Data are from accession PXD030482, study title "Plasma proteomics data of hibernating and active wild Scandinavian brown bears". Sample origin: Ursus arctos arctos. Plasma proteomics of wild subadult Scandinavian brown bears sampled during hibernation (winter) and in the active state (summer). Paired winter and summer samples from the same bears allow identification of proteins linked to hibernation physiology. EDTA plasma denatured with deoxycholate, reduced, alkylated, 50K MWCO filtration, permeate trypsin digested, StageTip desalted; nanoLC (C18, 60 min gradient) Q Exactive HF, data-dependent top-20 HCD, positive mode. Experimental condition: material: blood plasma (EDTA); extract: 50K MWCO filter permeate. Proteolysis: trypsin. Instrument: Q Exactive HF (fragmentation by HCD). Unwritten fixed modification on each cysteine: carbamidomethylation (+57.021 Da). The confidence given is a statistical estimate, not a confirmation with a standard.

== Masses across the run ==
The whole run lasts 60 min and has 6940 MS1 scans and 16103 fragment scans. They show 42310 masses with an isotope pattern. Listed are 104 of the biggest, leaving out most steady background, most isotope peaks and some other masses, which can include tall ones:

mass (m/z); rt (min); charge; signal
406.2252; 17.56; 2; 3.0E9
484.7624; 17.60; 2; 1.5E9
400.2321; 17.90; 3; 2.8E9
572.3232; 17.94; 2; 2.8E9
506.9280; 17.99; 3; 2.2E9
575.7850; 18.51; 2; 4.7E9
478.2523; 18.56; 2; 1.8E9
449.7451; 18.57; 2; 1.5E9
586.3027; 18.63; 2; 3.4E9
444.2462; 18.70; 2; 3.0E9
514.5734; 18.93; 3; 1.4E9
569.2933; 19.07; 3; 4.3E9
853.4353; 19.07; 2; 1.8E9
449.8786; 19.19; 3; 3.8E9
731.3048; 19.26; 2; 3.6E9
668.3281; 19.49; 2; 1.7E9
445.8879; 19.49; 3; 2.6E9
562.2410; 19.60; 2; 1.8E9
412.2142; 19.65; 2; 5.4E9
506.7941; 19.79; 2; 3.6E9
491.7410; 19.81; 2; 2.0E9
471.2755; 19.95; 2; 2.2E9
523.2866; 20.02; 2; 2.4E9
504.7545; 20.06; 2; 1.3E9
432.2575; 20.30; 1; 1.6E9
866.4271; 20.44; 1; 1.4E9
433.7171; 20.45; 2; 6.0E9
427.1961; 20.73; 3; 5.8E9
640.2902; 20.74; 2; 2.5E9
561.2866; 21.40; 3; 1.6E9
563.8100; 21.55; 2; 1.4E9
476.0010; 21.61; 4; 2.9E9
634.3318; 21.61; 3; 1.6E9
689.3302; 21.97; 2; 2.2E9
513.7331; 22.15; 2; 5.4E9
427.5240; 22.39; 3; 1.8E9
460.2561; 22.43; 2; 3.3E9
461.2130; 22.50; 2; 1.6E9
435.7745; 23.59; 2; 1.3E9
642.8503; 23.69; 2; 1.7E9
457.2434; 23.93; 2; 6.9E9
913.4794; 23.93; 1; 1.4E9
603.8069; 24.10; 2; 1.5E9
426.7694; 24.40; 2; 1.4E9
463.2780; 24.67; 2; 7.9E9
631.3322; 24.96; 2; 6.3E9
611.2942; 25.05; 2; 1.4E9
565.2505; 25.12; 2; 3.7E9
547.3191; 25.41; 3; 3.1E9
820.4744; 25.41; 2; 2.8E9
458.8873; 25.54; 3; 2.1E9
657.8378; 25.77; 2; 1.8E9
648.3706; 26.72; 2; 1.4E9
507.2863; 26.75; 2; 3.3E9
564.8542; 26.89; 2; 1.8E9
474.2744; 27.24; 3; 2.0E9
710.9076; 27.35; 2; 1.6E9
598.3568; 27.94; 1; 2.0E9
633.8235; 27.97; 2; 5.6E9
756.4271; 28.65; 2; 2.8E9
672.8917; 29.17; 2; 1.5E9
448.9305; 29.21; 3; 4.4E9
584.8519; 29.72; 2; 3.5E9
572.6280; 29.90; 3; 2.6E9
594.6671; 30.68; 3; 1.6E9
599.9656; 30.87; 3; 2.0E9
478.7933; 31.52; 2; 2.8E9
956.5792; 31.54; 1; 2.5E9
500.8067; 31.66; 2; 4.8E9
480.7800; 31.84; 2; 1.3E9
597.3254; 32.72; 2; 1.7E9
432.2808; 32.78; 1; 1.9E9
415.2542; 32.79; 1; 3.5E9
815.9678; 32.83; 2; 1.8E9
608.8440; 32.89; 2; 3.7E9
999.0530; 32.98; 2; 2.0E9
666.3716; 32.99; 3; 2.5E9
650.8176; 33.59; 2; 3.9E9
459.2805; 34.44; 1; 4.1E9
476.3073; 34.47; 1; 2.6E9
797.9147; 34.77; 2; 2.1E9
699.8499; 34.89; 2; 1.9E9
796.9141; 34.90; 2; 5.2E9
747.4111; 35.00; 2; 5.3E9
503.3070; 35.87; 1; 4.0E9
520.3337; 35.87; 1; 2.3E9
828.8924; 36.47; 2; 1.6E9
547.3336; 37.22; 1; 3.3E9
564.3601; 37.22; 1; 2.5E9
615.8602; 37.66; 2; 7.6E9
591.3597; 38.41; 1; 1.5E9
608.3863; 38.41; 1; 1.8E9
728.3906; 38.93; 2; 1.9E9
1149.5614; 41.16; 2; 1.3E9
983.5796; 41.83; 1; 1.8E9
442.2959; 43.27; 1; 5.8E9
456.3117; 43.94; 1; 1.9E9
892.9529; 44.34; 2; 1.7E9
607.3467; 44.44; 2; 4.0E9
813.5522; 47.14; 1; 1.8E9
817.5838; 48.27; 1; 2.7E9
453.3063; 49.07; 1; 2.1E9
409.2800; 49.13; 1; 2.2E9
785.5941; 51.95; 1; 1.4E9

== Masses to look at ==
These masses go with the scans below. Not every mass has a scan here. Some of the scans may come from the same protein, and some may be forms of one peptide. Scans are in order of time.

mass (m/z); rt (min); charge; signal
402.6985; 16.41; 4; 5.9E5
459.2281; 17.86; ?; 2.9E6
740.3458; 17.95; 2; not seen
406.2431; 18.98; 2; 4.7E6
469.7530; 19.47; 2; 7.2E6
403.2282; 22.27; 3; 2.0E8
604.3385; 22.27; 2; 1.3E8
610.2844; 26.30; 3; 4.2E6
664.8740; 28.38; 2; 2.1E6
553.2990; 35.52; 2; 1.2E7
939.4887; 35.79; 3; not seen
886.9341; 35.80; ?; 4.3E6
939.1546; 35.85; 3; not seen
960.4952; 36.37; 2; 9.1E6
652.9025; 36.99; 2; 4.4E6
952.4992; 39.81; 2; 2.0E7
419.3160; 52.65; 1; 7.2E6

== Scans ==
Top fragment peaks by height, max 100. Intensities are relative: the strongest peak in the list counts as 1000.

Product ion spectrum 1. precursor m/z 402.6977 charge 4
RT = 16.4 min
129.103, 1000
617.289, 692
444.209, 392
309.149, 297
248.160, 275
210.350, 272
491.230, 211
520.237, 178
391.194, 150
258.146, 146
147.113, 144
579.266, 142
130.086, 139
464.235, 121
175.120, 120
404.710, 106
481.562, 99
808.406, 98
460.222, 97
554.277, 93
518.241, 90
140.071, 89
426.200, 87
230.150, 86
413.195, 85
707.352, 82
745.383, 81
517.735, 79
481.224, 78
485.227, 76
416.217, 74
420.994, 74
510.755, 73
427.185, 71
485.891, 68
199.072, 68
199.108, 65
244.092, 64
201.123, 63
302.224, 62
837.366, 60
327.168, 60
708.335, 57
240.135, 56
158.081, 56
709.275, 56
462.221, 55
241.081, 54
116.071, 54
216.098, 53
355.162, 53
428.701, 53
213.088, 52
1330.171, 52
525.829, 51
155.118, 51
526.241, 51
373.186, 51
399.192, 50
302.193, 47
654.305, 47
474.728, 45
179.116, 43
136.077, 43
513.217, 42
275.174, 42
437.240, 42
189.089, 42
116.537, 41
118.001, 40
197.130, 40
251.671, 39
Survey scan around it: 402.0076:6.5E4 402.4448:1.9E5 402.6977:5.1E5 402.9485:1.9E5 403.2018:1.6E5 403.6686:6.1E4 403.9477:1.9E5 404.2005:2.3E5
Proposed peptides:
#1 KEDALNETKDSETK, fairly high, 90%
From: Clusterin (CLU, A0A8M1FGB0, Ursus maritimus)
What each peak is:
- 116.071: y2-NH3++
- 129.103: y1-H2O
- 130.086: y1-NH3
- 147.113: y1
- 230.150: a2
- 240.135: b2-H2O
- 248.160: y2
- 258.146: b2
- 327.168: b6-H2O++
- 355.162: b3-H2O
- 404.710: y7++
- 416.217: a4
- 426.200: b4-H2O
- 427.185: b4-NH3
- 444.209: b4
- 460.222: y8-H2O++
- 464.235: y4
- 517.735: y9-NH3++
- 518.241: y9-NH3++ 13C
- 526.241: y9++
- 579.266: y5
- 654.305: b6-NH3
- 707.352: y6
- 808.406: y7

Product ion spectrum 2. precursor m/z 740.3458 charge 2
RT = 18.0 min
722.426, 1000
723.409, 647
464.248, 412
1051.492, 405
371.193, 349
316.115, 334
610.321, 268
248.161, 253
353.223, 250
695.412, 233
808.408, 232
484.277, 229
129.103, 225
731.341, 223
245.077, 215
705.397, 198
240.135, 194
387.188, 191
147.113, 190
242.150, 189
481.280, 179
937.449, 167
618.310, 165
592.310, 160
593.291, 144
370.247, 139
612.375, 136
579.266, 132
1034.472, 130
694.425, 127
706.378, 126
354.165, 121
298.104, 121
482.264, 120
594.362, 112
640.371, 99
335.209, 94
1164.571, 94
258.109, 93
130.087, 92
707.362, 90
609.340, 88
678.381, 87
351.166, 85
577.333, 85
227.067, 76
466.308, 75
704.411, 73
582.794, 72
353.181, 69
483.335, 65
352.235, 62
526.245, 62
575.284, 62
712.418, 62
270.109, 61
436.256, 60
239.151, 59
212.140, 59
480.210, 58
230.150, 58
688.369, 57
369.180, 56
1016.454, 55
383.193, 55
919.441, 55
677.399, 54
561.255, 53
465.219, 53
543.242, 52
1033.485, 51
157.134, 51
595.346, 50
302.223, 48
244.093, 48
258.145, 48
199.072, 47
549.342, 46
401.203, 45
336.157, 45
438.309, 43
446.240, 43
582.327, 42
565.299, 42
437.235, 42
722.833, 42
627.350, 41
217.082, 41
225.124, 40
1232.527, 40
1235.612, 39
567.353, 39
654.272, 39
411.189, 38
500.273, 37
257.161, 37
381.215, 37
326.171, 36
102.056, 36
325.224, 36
Compared with scan 1, this peptide measures about 128.08 Da lighter. Shared peaks include scan 1's y1, y2, y5, y6, y7 and y9++.
Proposed peptides:
#1 EDALNETKDSETK, high, 99%
From: Clusterin (CLU, A0A8M1FGB0, Ursus maritimus)
What each peak is:
- 102.056: a1
- 129.103: y1-H2O
- 130.087: y1-NH3
- 147.113: y1
- 217.082: a2
- 227.067: b2-H2O
- 230.150: y2-H2O
- 245.077: b2
- 248.161: y2
- 298.104: b3-H2O
- 316.115: b3
- 411.189: b4-H2O
- 526.245: y9++
- 543.242: b5
- 561.255: y5-H2O
- 579.266: y5
- 582.794: y10++
- 618.310: y11++
- 654.272: b6-H2O
- 707.362: y6
- 731.341: p-H2O++
- 808.408: y7
- 919.441: y8-H2O
- 937.449: y8
- 1016.454: b9
- 1033.485: y9-H2O
- 1034.472: y9-NH3
- 1051.492: y9
- 1164.571: y10
- 1232.527: b11
- 1235.612: y11

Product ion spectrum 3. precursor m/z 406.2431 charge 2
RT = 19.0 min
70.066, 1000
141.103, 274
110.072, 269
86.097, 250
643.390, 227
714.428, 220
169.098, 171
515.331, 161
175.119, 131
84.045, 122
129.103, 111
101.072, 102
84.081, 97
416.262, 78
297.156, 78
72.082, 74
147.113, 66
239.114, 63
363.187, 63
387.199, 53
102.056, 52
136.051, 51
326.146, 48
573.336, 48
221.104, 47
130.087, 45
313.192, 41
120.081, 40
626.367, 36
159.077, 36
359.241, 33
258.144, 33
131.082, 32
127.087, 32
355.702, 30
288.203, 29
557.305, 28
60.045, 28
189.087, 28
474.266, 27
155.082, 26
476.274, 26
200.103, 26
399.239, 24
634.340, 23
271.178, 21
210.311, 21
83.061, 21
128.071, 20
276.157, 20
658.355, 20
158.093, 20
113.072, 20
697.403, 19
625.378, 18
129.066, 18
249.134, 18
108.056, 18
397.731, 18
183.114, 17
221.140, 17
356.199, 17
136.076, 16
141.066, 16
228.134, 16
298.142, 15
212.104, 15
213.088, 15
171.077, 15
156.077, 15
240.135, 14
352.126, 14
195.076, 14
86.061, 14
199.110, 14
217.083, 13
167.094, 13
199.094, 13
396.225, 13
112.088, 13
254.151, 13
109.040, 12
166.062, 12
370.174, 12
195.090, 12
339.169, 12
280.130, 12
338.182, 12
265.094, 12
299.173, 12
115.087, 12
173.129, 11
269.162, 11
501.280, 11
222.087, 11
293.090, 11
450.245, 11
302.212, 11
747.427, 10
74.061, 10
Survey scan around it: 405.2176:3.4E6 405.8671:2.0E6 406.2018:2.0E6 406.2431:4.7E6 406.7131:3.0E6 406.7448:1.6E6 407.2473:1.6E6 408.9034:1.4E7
Proposed peptides:
#1 PAQVQLR, high, 99%
From: Clusterin (CLU, A0A8M1FGB0, Ursus maritimus)
What each peak is:
- 70.066: imm. P
- 72.082: imm. V
- 84.045: imm. Q-NH3
- 86.097: imm. L/I
- 101.072: imm. Q
- 112.088: imm. R-NH3
- 141.103: a2
- 158.093: y1-NH3
- 169.098: b2
- 175.119: y1
- 200.103: internal AQ
- 228.134: internal QV
- 269.162: a3
- 271.178: y2-NH3
- 280.130: b3-NH3
- 288.203: y2
- 297.156: b3
- 299.173: internal AQV
- 396.225: b4
- 397.731: p-NH3++
- 399.239: y3-NH3
- 416.262: y3
- 515.331: y4
- 626.367: y5-NH3
- 643.390: y5
- 697.403: y6-NH3
- 714.428: y6

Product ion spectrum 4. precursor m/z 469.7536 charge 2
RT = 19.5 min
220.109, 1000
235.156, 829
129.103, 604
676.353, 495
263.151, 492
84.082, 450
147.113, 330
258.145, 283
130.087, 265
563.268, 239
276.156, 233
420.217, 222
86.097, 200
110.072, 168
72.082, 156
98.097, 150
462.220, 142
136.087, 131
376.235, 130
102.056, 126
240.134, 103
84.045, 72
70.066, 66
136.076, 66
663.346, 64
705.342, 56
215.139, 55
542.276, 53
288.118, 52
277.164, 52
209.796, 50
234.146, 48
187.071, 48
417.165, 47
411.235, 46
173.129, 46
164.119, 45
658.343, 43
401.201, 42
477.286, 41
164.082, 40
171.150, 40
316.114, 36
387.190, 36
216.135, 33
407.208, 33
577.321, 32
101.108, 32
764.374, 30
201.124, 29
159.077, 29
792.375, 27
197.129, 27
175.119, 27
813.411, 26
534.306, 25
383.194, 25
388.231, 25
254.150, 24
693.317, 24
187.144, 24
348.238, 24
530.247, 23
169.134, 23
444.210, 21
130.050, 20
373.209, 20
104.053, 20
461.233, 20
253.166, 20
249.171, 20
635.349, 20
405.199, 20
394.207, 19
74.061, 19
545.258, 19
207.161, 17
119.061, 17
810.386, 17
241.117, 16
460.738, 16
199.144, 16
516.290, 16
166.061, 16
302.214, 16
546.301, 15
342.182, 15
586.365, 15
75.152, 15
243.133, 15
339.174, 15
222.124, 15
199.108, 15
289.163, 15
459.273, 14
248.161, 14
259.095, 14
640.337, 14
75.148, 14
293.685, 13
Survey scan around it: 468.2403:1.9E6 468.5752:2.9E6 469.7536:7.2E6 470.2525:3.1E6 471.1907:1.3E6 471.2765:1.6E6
Proposed peptides:
#1 [Delta:H(2)C(2)]-VHLTGEEK, fairly high, 90%
From: Hemoglobin subunit beta (HBB, P68011, Ursus maritimus) (or a close relative)
What each peak is:
- 72.082: imm. V
- 74.061: imm. T
- 84.045: imm. E-H2O
- 84.082: imm. K-NH3
- 86.097: imm. L/I
- 98.097: a1
- 101.108: imm. K
- 102.056: imm. E
- 110.072: imm. H
- 129.103: y1-H2O
- 130.087: y1-NH3
- 147.113: y1
- 159.077: internal TG
- 187.071: internal GE
- 187.144: internal LT-CO
- 197.129: internal LT-H2O
- 215.139: internal LT
- 235.156: a2
- 258.145: y2-H2O
- 259.095: internal EE
- 263.151: b2
- 276.156: y2
- 288.118: internal TGE
- 316.114: internal GEE
- 348.238: a3
- 376.235: b3
- 387.190: y3-H2O
- 401.201: internal LTGE
- 405.199: y3
- 407.208: y7++
- 417.165: internal TGEE
- 444.210: y4-H2O
- 459.273: b4-H2O
- 462.220: y4
- 477.286: b4
- 516.290: b5-H2O
- 534.306: b5
- 545.258: y5-H2O
- 563.268: y5
- 635.349: a6
- 658.343: y6-H2O
- 663.346: b6
- 676.353: y6
- 813.411: y7

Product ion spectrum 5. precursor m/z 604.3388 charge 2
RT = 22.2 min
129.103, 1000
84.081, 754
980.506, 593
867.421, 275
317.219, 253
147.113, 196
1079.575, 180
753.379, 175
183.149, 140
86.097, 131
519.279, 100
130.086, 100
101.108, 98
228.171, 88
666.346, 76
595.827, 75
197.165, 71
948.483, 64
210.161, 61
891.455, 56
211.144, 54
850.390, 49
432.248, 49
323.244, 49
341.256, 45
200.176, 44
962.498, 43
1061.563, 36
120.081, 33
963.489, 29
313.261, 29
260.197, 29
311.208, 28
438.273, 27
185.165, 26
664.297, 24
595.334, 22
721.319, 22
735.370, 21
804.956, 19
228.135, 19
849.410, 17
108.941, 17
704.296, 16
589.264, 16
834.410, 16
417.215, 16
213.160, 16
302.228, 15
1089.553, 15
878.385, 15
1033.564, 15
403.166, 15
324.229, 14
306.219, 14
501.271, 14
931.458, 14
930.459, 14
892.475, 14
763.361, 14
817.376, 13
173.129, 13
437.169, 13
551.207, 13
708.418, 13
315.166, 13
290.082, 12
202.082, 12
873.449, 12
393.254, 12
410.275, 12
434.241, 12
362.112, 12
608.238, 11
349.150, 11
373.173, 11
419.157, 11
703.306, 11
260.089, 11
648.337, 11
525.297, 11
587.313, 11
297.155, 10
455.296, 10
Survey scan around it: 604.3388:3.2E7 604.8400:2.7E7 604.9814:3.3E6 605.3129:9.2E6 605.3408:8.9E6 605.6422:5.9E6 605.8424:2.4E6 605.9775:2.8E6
Proposed peptides:
#1 KVLNSFSDGLK, high, 99%
From: Hemoglobin subunit beta (HBB, P68011, Ursus maritimus) (or a close relative)
What each peak is:
- 84.081: imm. K-NH3
- 86.097: imm. L/I
- 101.108: a1
- 120.081: imm. F
- 129.103: y1-H2O
- 130.086: y1-NH3
- 147.113: y1
- 185.165: internal VL-CO
- 200.176: a2
- 202.082: internal NS
- 210.161: b2-H2O
- 211.144: b2-NH3
- 213.160: internal VL
- 228.135: internal LN
- 228.171: b2
- 260.089: internal SDG
- 260.197: y2
- 297.155: internal LNS-H2O
- 313.261: a3
- 315.166: internal LNS
- 317.219: y3
- 323.244: b3-H2O
- 324.229: b3-NH3
- 341.256: b3
- 349.150: internal NSF
- 373.173: internal SDGL
- 432.248: y4
- 437.169: internal SFSD
- 438.273: b4-NH3
- 455.296: b4
- 501.271: y5-H2O
- 519.279: y5
- 595.334: p-H2O++
- 595.827: p-NH3++
- 648.337: y6-H2O
- 666.346: y6
- 735.370: y7-H2O
- 753.379: y7
- 849.410: y8-H2O
- 850.390: y8-NH3
- 867.421: y8
- 873.449: b8-H2O
- 891.455: b8
- 931.458: b9-NH3
- 948.483: b9
- 962.498: y9-H2O
- 963.489: y9-NH3
- 980.506: y9
- 1033.564: a10
- 1061.563: b10
- 1079.575: y10

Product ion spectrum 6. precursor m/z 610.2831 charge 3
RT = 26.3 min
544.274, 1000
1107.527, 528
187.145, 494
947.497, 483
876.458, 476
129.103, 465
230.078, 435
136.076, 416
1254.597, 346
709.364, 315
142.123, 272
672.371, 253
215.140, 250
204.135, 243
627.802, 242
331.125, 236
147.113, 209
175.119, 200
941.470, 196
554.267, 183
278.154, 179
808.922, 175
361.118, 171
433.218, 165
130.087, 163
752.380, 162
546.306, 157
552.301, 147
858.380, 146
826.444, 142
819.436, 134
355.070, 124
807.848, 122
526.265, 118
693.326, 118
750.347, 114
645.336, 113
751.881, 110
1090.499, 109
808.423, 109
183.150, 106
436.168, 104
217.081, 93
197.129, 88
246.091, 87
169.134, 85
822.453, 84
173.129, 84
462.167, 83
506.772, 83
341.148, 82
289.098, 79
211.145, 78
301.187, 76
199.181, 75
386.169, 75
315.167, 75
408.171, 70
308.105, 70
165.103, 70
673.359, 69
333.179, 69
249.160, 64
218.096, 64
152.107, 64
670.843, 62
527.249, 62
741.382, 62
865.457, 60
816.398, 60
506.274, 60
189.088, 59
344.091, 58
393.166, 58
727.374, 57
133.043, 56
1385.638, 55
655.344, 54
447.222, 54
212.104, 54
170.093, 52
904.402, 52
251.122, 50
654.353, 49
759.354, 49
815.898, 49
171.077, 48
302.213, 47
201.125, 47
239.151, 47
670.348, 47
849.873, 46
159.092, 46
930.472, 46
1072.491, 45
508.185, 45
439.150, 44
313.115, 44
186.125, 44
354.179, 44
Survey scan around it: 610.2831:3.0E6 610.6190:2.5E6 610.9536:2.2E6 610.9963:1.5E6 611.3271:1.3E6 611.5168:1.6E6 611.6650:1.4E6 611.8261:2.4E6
Proposed peptides:
#1 ITDNMFCAGFKPNEGK, high, 99%
From: Prothrombin (F2, A0A8M1GH29, Ursus maritimus)
What each peak is:
- 129.103: y1-H2O
- 130.087: y1-NH3
- 133.043: imm. C(cam)
- 147.113: y1
- 186.125: y2-H2O
- 187.145: a2
- 189.088: internal TD-CO
- 197.129: b2-H2O
- 204.135: y2
- 212.104: internal PN
- 215.140: b2
- 217.081: internal TD
- 218.096: internal NM-CO
- 230.078: internal DN
- 246.091: internal NM
- 289.098: internal CAG
- 308.105: internal FC
- 313.115: internal TDN-H2O
- 315.167: y3-H2O
- 331.125: internal TDN
- 333.179: y3
- 341.148: internal PNE
- 361.118: internal DNM
- 436.168: internal FCAG
- 439.150: internal MFC
- 447.222: y4
- 462.167: internal TDNM
- 508.185: internal DNMF
- 526.265: y5-H2O
- 527.249: y5-NH3
- 544.274: y5
- 554.267: y10++
- 627.802: y11++
- 654.353: y6-H2O
- 655.344: y6-NH3
- 672.371: y6
- 693.326: y12++
- 750.347: y13++
- 819.436: y7
- 849.873: y15-NH3++
- 858.380: y15++
- 876.458: y8
- 930.472: y9-NH3
- 947.497: y9
- 1090.499: y10-NH3
- 1107.527: y10
- 1254.597: y11
- 1385.638: y12

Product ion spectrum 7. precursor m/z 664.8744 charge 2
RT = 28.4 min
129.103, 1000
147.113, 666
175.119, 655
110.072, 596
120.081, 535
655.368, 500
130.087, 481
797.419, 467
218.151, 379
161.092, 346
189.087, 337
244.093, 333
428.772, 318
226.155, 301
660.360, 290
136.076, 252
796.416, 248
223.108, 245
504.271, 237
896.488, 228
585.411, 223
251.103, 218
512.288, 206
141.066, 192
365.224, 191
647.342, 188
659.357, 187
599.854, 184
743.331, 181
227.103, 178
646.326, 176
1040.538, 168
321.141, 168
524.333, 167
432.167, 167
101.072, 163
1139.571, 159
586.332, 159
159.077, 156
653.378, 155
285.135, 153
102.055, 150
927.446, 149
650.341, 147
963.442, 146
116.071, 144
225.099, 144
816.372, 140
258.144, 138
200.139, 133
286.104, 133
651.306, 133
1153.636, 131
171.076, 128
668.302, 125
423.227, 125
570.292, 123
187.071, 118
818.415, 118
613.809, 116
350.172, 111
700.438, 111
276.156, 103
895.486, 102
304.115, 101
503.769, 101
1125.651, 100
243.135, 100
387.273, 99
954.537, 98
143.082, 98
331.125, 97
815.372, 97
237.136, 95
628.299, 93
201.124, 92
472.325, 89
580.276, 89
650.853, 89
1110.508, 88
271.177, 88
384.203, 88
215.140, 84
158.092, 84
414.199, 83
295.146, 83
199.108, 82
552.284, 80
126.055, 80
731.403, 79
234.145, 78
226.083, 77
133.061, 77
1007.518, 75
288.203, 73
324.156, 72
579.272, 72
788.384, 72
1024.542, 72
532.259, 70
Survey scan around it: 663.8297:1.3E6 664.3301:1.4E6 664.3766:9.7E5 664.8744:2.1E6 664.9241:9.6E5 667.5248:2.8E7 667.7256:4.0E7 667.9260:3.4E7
Proposed peptides:
#1 ENLDRDIALLR as its M+1 isotope, high, 99%
From: Prothrombin (F2, A0A8M1GH29, Ursus maritimus)
What each peak is:
- 102.055: a1
- 158.092: y1-NH3
- 175.119: y1
- 226.083: b2-H2O
- 244.093: b2
- 271.177: y2-NH3
- 288.203: y2
- 428.772: y7++
- 472.325: y4
- 585.411: y5
- 599.854: y10++
- 628.299: b5
- 655.368: p-H2O++
- 700.438: y6
- 743.331: b6
- 927.446: b8
- 954.537: y8-NH3
- 1040.538: b9
- 1153.636: b10

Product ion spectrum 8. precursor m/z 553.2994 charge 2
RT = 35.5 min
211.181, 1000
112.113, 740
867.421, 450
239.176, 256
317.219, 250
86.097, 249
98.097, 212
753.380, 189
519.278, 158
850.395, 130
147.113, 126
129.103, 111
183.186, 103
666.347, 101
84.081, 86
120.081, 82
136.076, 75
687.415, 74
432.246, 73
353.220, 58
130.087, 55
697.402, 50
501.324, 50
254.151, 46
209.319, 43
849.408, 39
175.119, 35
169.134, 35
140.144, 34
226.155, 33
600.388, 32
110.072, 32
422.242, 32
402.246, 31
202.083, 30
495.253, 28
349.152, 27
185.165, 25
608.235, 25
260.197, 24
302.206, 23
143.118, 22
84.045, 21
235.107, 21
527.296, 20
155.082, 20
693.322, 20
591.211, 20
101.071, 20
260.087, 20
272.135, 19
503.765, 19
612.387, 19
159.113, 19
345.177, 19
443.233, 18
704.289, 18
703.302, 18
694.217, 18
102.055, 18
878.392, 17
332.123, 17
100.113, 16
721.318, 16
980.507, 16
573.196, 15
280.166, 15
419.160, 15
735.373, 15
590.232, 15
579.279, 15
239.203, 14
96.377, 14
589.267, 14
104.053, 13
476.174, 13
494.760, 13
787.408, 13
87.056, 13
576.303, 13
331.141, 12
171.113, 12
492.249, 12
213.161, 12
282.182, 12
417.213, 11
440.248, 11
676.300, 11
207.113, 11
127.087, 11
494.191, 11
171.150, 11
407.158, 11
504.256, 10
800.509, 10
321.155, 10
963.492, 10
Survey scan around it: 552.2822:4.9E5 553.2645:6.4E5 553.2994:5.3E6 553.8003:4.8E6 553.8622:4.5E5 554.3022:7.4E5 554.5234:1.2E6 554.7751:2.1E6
Against scan 5, the neutral mass is about 102.08 Da lighter. Recurring here: that scan's y2, y3, y4, y5, y6, y7, y8 and y9. Shifted by that mass: scan 5's b3 to 239.176 (b2 here), b4 to 353.220 (b3 here).
Proposed peptides:
#1 [Delta:H(2)C(2)]-VLNSFSDGLK, medium, 80%
From: Hemoglobin subunit beta (HBB, P68011, Ursus maritimus) (or a close relative), if the peptide is right
What each peak is:
- 84.081: imm. K-NH3
- 86.097: imm. L/I
- 87.056: imm. N
- 98.097: a1
- 120.081: imm. F
- 129.103: y1-H2O
- 130.087: y1-NH3
- 143.118: internal GL-CO
- 147.113: y1
- 171.113: internal GL
- 202.083: internal NS
- 207.113: internal SF-CO
- 211.181: a2
- 235.107: internal SF
- 239.176: b2
- 260.087: internal SDG
- 260.197: y2
- 317.219: y3
- 331.141: internal NSF-H2O
- 349.152: internal NSF
- 353.220: b3
- 407.158: internal FSDG
- 422.242: b4-H2O
- 432.246: y4
- 440.248: b4
- 519.278: y5
- 666.347: y6
- 735.373: y7-H2O
- 753.380: y7
- 849.408: y8-H2O
- 850.395: y8-NH3
- 867.421: y8
- 980.507: y9

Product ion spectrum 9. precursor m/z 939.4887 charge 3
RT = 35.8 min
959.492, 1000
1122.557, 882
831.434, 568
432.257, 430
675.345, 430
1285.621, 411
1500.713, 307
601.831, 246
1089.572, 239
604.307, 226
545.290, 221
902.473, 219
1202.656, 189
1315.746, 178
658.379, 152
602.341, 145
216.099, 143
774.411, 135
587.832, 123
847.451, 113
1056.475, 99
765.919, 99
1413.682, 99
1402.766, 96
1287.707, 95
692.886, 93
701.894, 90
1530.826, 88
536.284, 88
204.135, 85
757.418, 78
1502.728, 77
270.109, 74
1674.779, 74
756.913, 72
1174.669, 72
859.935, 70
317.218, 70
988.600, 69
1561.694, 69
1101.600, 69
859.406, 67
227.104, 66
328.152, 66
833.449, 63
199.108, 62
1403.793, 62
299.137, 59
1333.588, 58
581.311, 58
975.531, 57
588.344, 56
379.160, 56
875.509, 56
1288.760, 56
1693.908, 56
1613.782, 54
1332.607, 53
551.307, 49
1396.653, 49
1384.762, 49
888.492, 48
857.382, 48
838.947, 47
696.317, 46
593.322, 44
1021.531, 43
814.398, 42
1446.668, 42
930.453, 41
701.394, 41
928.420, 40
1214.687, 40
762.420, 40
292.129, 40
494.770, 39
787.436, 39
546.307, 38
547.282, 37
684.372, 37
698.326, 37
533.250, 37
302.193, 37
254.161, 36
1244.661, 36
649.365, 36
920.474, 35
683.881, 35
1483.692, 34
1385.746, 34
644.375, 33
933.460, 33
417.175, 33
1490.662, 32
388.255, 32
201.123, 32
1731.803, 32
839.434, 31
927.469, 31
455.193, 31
Proposed peptides:
#1 TPEPRPPLSNLLSQYYGAGVAGDSGLR as its M+1 isotope, high, 99%
From: N-acetylmuramoyl-L-alanine amidase (PGLYRP2, A0A8M1FXX5, Ursus maritimus)
What each peak is:
- 199.108: b2
- 201.123: internal LS
- 216.099: internal SQ
- 227.104: internal PE
- 254.161: internal PR
- 292.129: internal QY
- 328.152: b3
- 379.160: internal SQY
- 432.257: y4
- 455.193: internal QYY
- 536.284: b10-H2O++
- 545.290: b10++
- 547.282: y5
- 581.311: b5
- 593.322: b11-NH3++
- 601.831: b11++
- 604.307: y6
- 649.365: b12-H2O++
- 658.379: b12++
- 675.345: y7
- 692.886: b13-H2O++
- 701.894: b13++
- 756.913: b14-H2O++
- 757.418: b14-H2O++ 13C
- 765.919: b14++
- 774.411: y8
- 831.434: y9
- 838.947: b15-NH3++
- 847.451: b15++
- 888.492: b8
- 902.473: y10
- 920.474: b16-NH3++
- 959.492: y11
- 975.531: b9
- 1021.531: b19++
- 1089.572: b10
- 1122.557: y12
- 1174.669: a11
- 1202.656: b11
- 1244.661: y24++
- 1285.621: y13
- 1315.746: b12
- 1384.762: b13-H2O
- 1385.746: b13-NH3
- 1396.653: y14-NH3
- 1402.766: b13
- 1413.682: y14
- 1483.692: y15-NH3
- 1500.713: y15
- 1530.826: b14
- 1613.782: y16
- 1693.908: b15

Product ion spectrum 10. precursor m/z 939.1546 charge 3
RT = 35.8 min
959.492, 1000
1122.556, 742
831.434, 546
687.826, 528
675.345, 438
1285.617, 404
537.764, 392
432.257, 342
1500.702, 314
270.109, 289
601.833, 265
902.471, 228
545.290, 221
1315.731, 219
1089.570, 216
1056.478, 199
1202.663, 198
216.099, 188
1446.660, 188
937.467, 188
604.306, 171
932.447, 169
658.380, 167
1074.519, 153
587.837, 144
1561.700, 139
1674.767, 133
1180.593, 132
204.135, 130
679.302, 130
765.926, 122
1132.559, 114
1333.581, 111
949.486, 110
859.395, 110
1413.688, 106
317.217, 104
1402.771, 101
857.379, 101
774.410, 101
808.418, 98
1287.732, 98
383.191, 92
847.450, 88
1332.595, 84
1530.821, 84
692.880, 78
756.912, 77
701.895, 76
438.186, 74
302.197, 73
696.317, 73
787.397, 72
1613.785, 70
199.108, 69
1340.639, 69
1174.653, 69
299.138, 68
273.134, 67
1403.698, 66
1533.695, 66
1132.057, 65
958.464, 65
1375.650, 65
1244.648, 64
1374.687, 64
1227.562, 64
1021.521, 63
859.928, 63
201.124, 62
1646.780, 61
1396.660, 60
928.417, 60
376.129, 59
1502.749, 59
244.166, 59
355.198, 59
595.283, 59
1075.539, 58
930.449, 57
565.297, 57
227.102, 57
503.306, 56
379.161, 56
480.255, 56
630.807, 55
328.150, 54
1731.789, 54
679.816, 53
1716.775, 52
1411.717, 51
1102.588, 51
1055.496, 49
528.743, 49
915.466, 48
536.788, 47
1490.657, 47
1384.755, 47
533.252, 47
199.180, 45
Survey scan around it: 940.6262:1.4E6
Proposed peptides:
#1 TPEPRPPLSNLLSQYYGAGVAGDSGLR, high, 99%
From: N-acetylmuramoyl-L-alanine amidase (PGLYRP2, A0A8M1FXX5, Ursus maritimus)
What each peak is:
- 199.108: b2
- 201.124: internal LS
- 216.099: internal SQ
- 227.102: internal PE
- 328.150: b3
- 379.161: internal SQY
- 432.257: y4
- 480.255: y11++
- 545.290: b10++
- 601.833: b11++
- 604.306: y6
- 658.380: b12++
- 675.345: y7
- 692.880: b13-H2O++
- 701.895: b13++
- 756.912: b14-H2O++
- 765.926: b14++
- 774.410: y8
- 831.434: y9
- 847.450: b15++
- 902.471: y10
- 959.492: y11
- 1021.521: b19++
- 1089.570: b10
- 1122.556: y12
- 1174.653: a11
- 1202.663: b11
- 1244.648: y24++
- 1285.617: y13
- 1315.731: b12
- 1384.755: b13-H2O
- 1396.660: y14-NH3
- 1402.771: b13
- 1413.688: y14
- 1500.702: y15
- 1530.821: b14
- 1613.785: y16

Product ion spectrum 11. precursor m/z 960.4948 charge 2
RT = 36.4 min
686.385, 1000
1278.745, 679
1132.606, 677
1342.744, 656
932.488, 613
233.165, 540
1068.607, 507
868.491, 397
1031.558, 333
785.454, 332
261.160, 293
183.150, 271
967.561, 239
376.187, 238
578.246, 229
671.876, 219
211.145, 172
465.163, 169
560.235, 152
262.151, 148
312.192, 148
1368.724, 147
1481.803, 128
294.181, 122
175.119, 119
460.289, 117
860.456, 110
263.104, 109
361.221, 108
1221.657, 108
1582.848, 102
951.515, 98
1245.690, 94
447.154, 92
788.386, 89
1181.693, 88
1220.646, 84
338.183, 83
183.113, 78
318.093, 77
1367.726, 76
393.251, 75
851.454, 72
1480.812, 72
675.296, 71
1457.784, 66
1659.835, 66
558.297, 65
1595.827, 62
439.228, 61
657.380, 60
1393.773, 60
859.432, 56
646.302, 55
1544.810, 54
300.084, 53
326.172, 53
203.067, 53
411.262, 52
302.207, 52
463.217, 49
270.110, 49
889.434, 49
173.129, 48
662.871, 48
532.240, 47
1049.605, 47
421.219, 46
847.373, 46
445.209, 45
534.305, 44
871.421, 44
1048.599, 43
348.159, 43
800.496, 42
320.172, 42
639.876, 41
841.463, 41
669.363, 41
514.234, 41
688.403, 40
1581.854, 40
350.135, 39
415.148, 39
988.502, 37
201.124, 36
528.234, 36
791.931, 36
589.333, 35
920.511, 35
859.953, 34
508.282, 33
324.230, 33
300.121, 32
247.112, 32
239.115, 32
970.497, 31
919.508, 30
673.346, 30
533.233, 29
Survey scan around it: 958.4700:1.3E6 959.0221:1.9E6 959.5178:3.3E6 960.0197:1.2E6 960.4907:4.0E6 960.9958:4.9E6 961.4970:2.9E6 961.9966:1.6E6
Proposed peptides:
#1 LFDSDPITVM[Oxidation]VPEVVSR, high, 99%
From: Clusterin (CLU, A0A8M1FGB0, Ursus maritimus)
What each peak is:
- 173.129: internal TV-CO
- 175.119: y1
- 183.113: internal TV-H2O
- 183.150: internal PI-CO
- 201.124: internal TV
- 203.067: internal DS
- 211.145: internal PI
- 233.165: a2
- 247.112: internal VM[Oxidation]
- 261.160: b2
- 262.151: y2
- 263.104: internal FD
- 294.181: internal PIT-H2O
- 300.084: internal DSD-H2O
- 300.121: internal SDP
- 312.192: internal PIT
- 318.093: internal DSD
- 326.172: internal DPI
- 348.159: internal TVM[Oxidation]
- 350.135: internal FDS
- 361.221: y3
- 376.187: b3
- 411.262: internal PITV
- 415.148: internal DSDP
- 445.209: b4-H2O
- 460.289: y4
- 463.217: b4
- 465.163: internal FDSD
- 558.297: y10-NH3++
- 560.235: b5-H2O
- 578.246: b5
- 589.333: y5
- 639.876: y12-CH4SO++
- 662.871: y12-H2O++
- 669.363: y6-NH3
- 671.876: y12++
- 675.296: b6
- 686.385: y6
- 785.454: y7
- 788.386: b7
- 868.491: y8-CH4SO
- 871.421: b8-H2O
- 889.434: b8
- 932.488: y8
- 967.561: y9-CH4SO
- 970.497: b9-H2O
- 988.502: b9
- 1031.558: y9
- 1068.607: y10-CH4SO
- 1132.606: y10
- 1181.693: y11-CH4SO
- 1245.690: y11
- 1278.745: y12-CH4SO
- 1342.744: y12
- 1393.773: y13-CH4SO
- 1457.784: y13
- 1480.812: y14-CH4SO
- 1481.803: y14-CH4SO 13C
- 1544.810: y14
- 1595.827: y15-CH4SO
- 1659.835: y15

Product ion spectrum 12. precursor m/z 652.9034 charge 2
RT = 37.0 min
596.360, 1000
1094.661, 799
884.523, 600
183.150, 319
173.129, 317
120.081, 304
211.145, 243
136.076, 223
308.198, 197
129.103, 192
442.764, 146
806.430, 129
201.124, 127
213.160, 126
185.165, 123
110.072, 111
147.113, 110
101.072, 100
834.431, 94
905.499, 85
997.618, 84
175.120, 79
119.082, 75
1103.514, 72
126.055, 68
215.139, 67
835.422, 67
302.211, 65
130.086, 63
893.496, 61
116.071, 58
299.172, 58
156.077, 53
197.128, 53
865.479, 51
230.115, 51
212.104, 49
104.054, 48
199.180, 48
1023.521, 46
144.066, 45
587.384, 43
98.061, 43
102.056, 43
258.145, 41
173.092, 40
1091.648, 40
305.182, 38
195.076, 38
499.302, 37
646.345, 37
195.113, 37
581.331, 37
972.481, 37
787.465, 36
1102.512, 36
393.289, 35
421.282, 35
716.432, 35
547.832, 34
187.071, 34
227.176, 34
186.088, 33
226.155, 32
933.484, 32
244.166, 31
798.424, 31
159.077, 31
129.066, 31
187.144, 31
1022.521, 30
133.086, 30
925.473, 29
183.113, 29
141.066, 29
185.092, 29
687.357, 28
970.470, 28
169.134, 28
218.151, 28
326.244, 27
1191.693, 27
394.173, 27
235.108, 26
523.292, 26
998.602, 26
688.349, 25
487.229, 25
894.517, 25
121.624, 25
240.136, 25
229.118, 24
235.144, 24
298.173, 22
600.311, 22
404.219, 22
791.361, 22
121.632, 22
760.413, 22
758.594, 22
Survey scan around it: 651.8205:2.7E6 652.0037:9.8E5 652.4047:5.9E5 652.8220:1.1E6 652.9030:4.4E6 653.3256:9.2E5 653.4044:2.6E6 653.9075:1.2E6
Proposed peptides:
#1 IPPLPAEVLLSR, high, 99%
From: Hepatocyte growth factor activator serine protease (HGFAC, A0A8M1FJU5, Ursus maritimus)
What each peak is:
- 102.056: imm. E
- 173.129: internal LS-CO
- 175.120: y1
- 183.113: internal LS-H2O
- 183.150: a2
- 185.165: internal VL-CO
- 195.113: internal PP
- 199.180: internal LL-CO
- 201.124: internal LS
- 211.145: b2
- 213.160: internal VL
- 227.176: internal LL
- 229.118: internal EV
- 308.198: b3
- 326.244: internal VLL
- 393.289: a4
- 421.282: b4
- 442.764: y8++
- 499.302: y9++
- 547.832: y10++
- 587.384: y5
- 596.360: y11++
- 716.432: y6
- 787.465: y7
- 884.523: y8
- 1094.661: y10

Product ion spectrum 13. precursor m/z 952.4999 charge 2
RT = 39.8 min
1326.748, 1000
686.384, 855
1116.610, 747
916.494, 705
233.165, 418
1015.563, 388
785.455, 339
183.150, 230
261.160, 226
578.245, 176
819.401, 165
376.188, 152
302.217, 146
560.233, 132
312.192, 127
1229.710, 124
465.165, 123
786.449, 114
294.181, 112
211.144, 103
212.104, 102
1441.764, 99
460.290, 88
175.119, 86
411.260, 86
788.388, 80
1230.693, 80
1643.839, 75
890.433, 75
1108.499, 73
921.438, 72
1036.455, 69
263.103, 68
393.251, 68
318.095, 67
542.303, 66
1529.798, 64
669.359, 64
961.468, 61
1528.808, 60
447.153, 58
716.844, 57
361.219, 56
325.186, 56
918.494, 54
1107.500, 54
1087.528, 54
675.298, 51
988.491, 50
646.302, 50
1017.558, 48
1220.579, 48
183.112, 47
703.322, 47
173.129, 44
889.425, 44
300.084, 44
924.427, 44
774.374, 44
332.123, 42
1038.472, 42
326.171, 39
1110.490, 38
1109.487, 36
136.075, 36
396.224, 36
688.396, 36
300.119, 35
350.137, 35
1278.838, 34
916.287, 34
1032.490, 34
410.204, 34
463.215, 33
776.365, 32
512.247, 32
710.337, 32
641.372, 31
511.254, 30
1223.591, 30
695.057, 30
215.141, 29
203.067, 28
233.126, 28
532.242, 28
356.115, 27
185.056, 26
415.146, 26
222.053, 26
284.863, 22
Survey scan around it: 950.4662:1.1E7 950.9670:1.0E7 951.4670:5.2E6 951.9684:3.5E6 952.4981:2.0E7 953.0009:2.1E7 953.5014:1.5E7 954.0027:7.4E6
Against scan 11, this peptide measures about 15.99 Da lighter. The peaks in common include that scan's b7, b8, b9, y1, y3, y4, y6 and y7. Moved by the same mass: that scan's y8 to 916.494, y9 to 1015.563, y10 to 1116.610, y11 to 1229.710, y12 to 1326.748.
Proposed peptides:
#1 LFDSDPITVMVPEVVSR, high, 99%
From: Clusterin (CLU, A0A8M1FGB0, Ursus maritimus)
What each peak is:
- 175.119: y1
- 183.150: internal PI-CO
- 185.056: internal DS-H2O
- 203.067: internal DS
- 211.144: internal PI
- 215.141: internal IT
- 233.165: a2
- 261.160: b2
- 263.103: internal FD
- 294.181: internal PIT-H2O
- 300.084: internal DSD-H2O
- 300.119: internal SDP
- 312.192: internal PIT
- 318.095: internal DSD
- 326.171: internal DPI
- 332.123: internal FDS-H2O
- 350.137: internal FDS
- 361.219: y3
- 376.188: b3
- 411.260: internal PITV
- 415.146: internal DSDP
- 460.290: y4
- 463.215: b4
- 465.165: internal FDSD
- 542.303: internal PITVM
- 560.233: b5-H2O
- 578.245: b5
- 641.372: internal PITVMV
- 669.359: y6-NH3
- 675.298: b6
- 686.384: y6
- 785.455: y7
- 788.388: b7
- 889.425: b8
- 916.494: y8
- 988.491: b9
- 1015.563: y9
- 1116.610: y10
- 1229.710: y11
- 1326.748: y12
- 1441.764: y13
- 1528.808: y14
- 1529.798: y14 13C
- 1643.839: y15

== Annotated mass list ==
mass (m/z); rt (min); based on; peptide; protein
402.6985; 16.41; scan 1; KEDALNETKDSETK; CLU
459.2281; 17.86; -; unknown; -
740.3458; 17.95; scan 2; EDALNETKDSETK; CLU
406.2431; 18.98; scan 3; PAQVQLR; CLU
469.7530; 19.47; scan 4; [Delta:H(2)C(2)]-VHLTGEEK; HBB (or a close relative)
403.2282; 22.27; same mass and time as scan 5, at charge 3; KVLNSFSDGLK; HBB (or a close relative)
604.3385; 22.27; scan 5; KVLNSFSDGLK; HBB (or a close relative)
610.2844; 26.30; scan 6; ITDNMFCAGFKPNEGK; Prothrombin (A0A8M1GH29)
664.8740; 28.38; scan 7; ENLDRDIALLR as its M+1 isotope; Prothrombin (A0A8M1GH29)
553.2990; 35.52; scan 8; [Delta:H(2)C(2)]-VLNSFSDGLK (uncertain); HBB (or a close relative), if the peptide is right
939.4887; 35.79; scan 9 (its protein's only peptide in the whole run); TPEPRPPLSNLLSQYYGAGVAGDSGLR as its M+1 isotope; PGLYRP2 (rests on one peptide)
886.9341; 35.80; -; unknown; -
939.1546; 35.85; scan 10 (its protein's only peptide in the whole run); TPEPRPPLSNLLSQYYGAGVAGDSGLR; PGLYRP2 (rests on one peptide)
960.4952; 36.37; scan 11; LFDSDPITVM[Oxidation]VPEVVSR; CLU
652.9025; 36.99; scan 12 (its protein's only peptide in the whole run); IPPLPAEVLLSR; HGFAC (rests on one peptide)
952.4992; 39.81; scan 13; LFDSDPITVMVPEVVSR; CLU
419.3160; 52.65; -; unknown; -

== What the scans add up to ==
- Scans 1, 2, 3, 11 and 13: 4 peptides of Clusterin (CLU, A0A8M1FGB0, Ursus maritimus). These scans cover residues 110-123, 344-350 and 435-451 of its 475 residues.
- Scans 4 and 5: 2 peptides of Hemoglobin subunit beta (HBB, P68011, Ursus maritimus). These scans cover residues 1-8 and 66-76 of its 146 residues. Scan 8 may belong here too.
- Scans 6 and 7: 2 peptides of Prothrombin (F2, A0A8M1GH29, Ursus maritimus). These scans cover residues 458-468 and 545-560 of its 623 residues.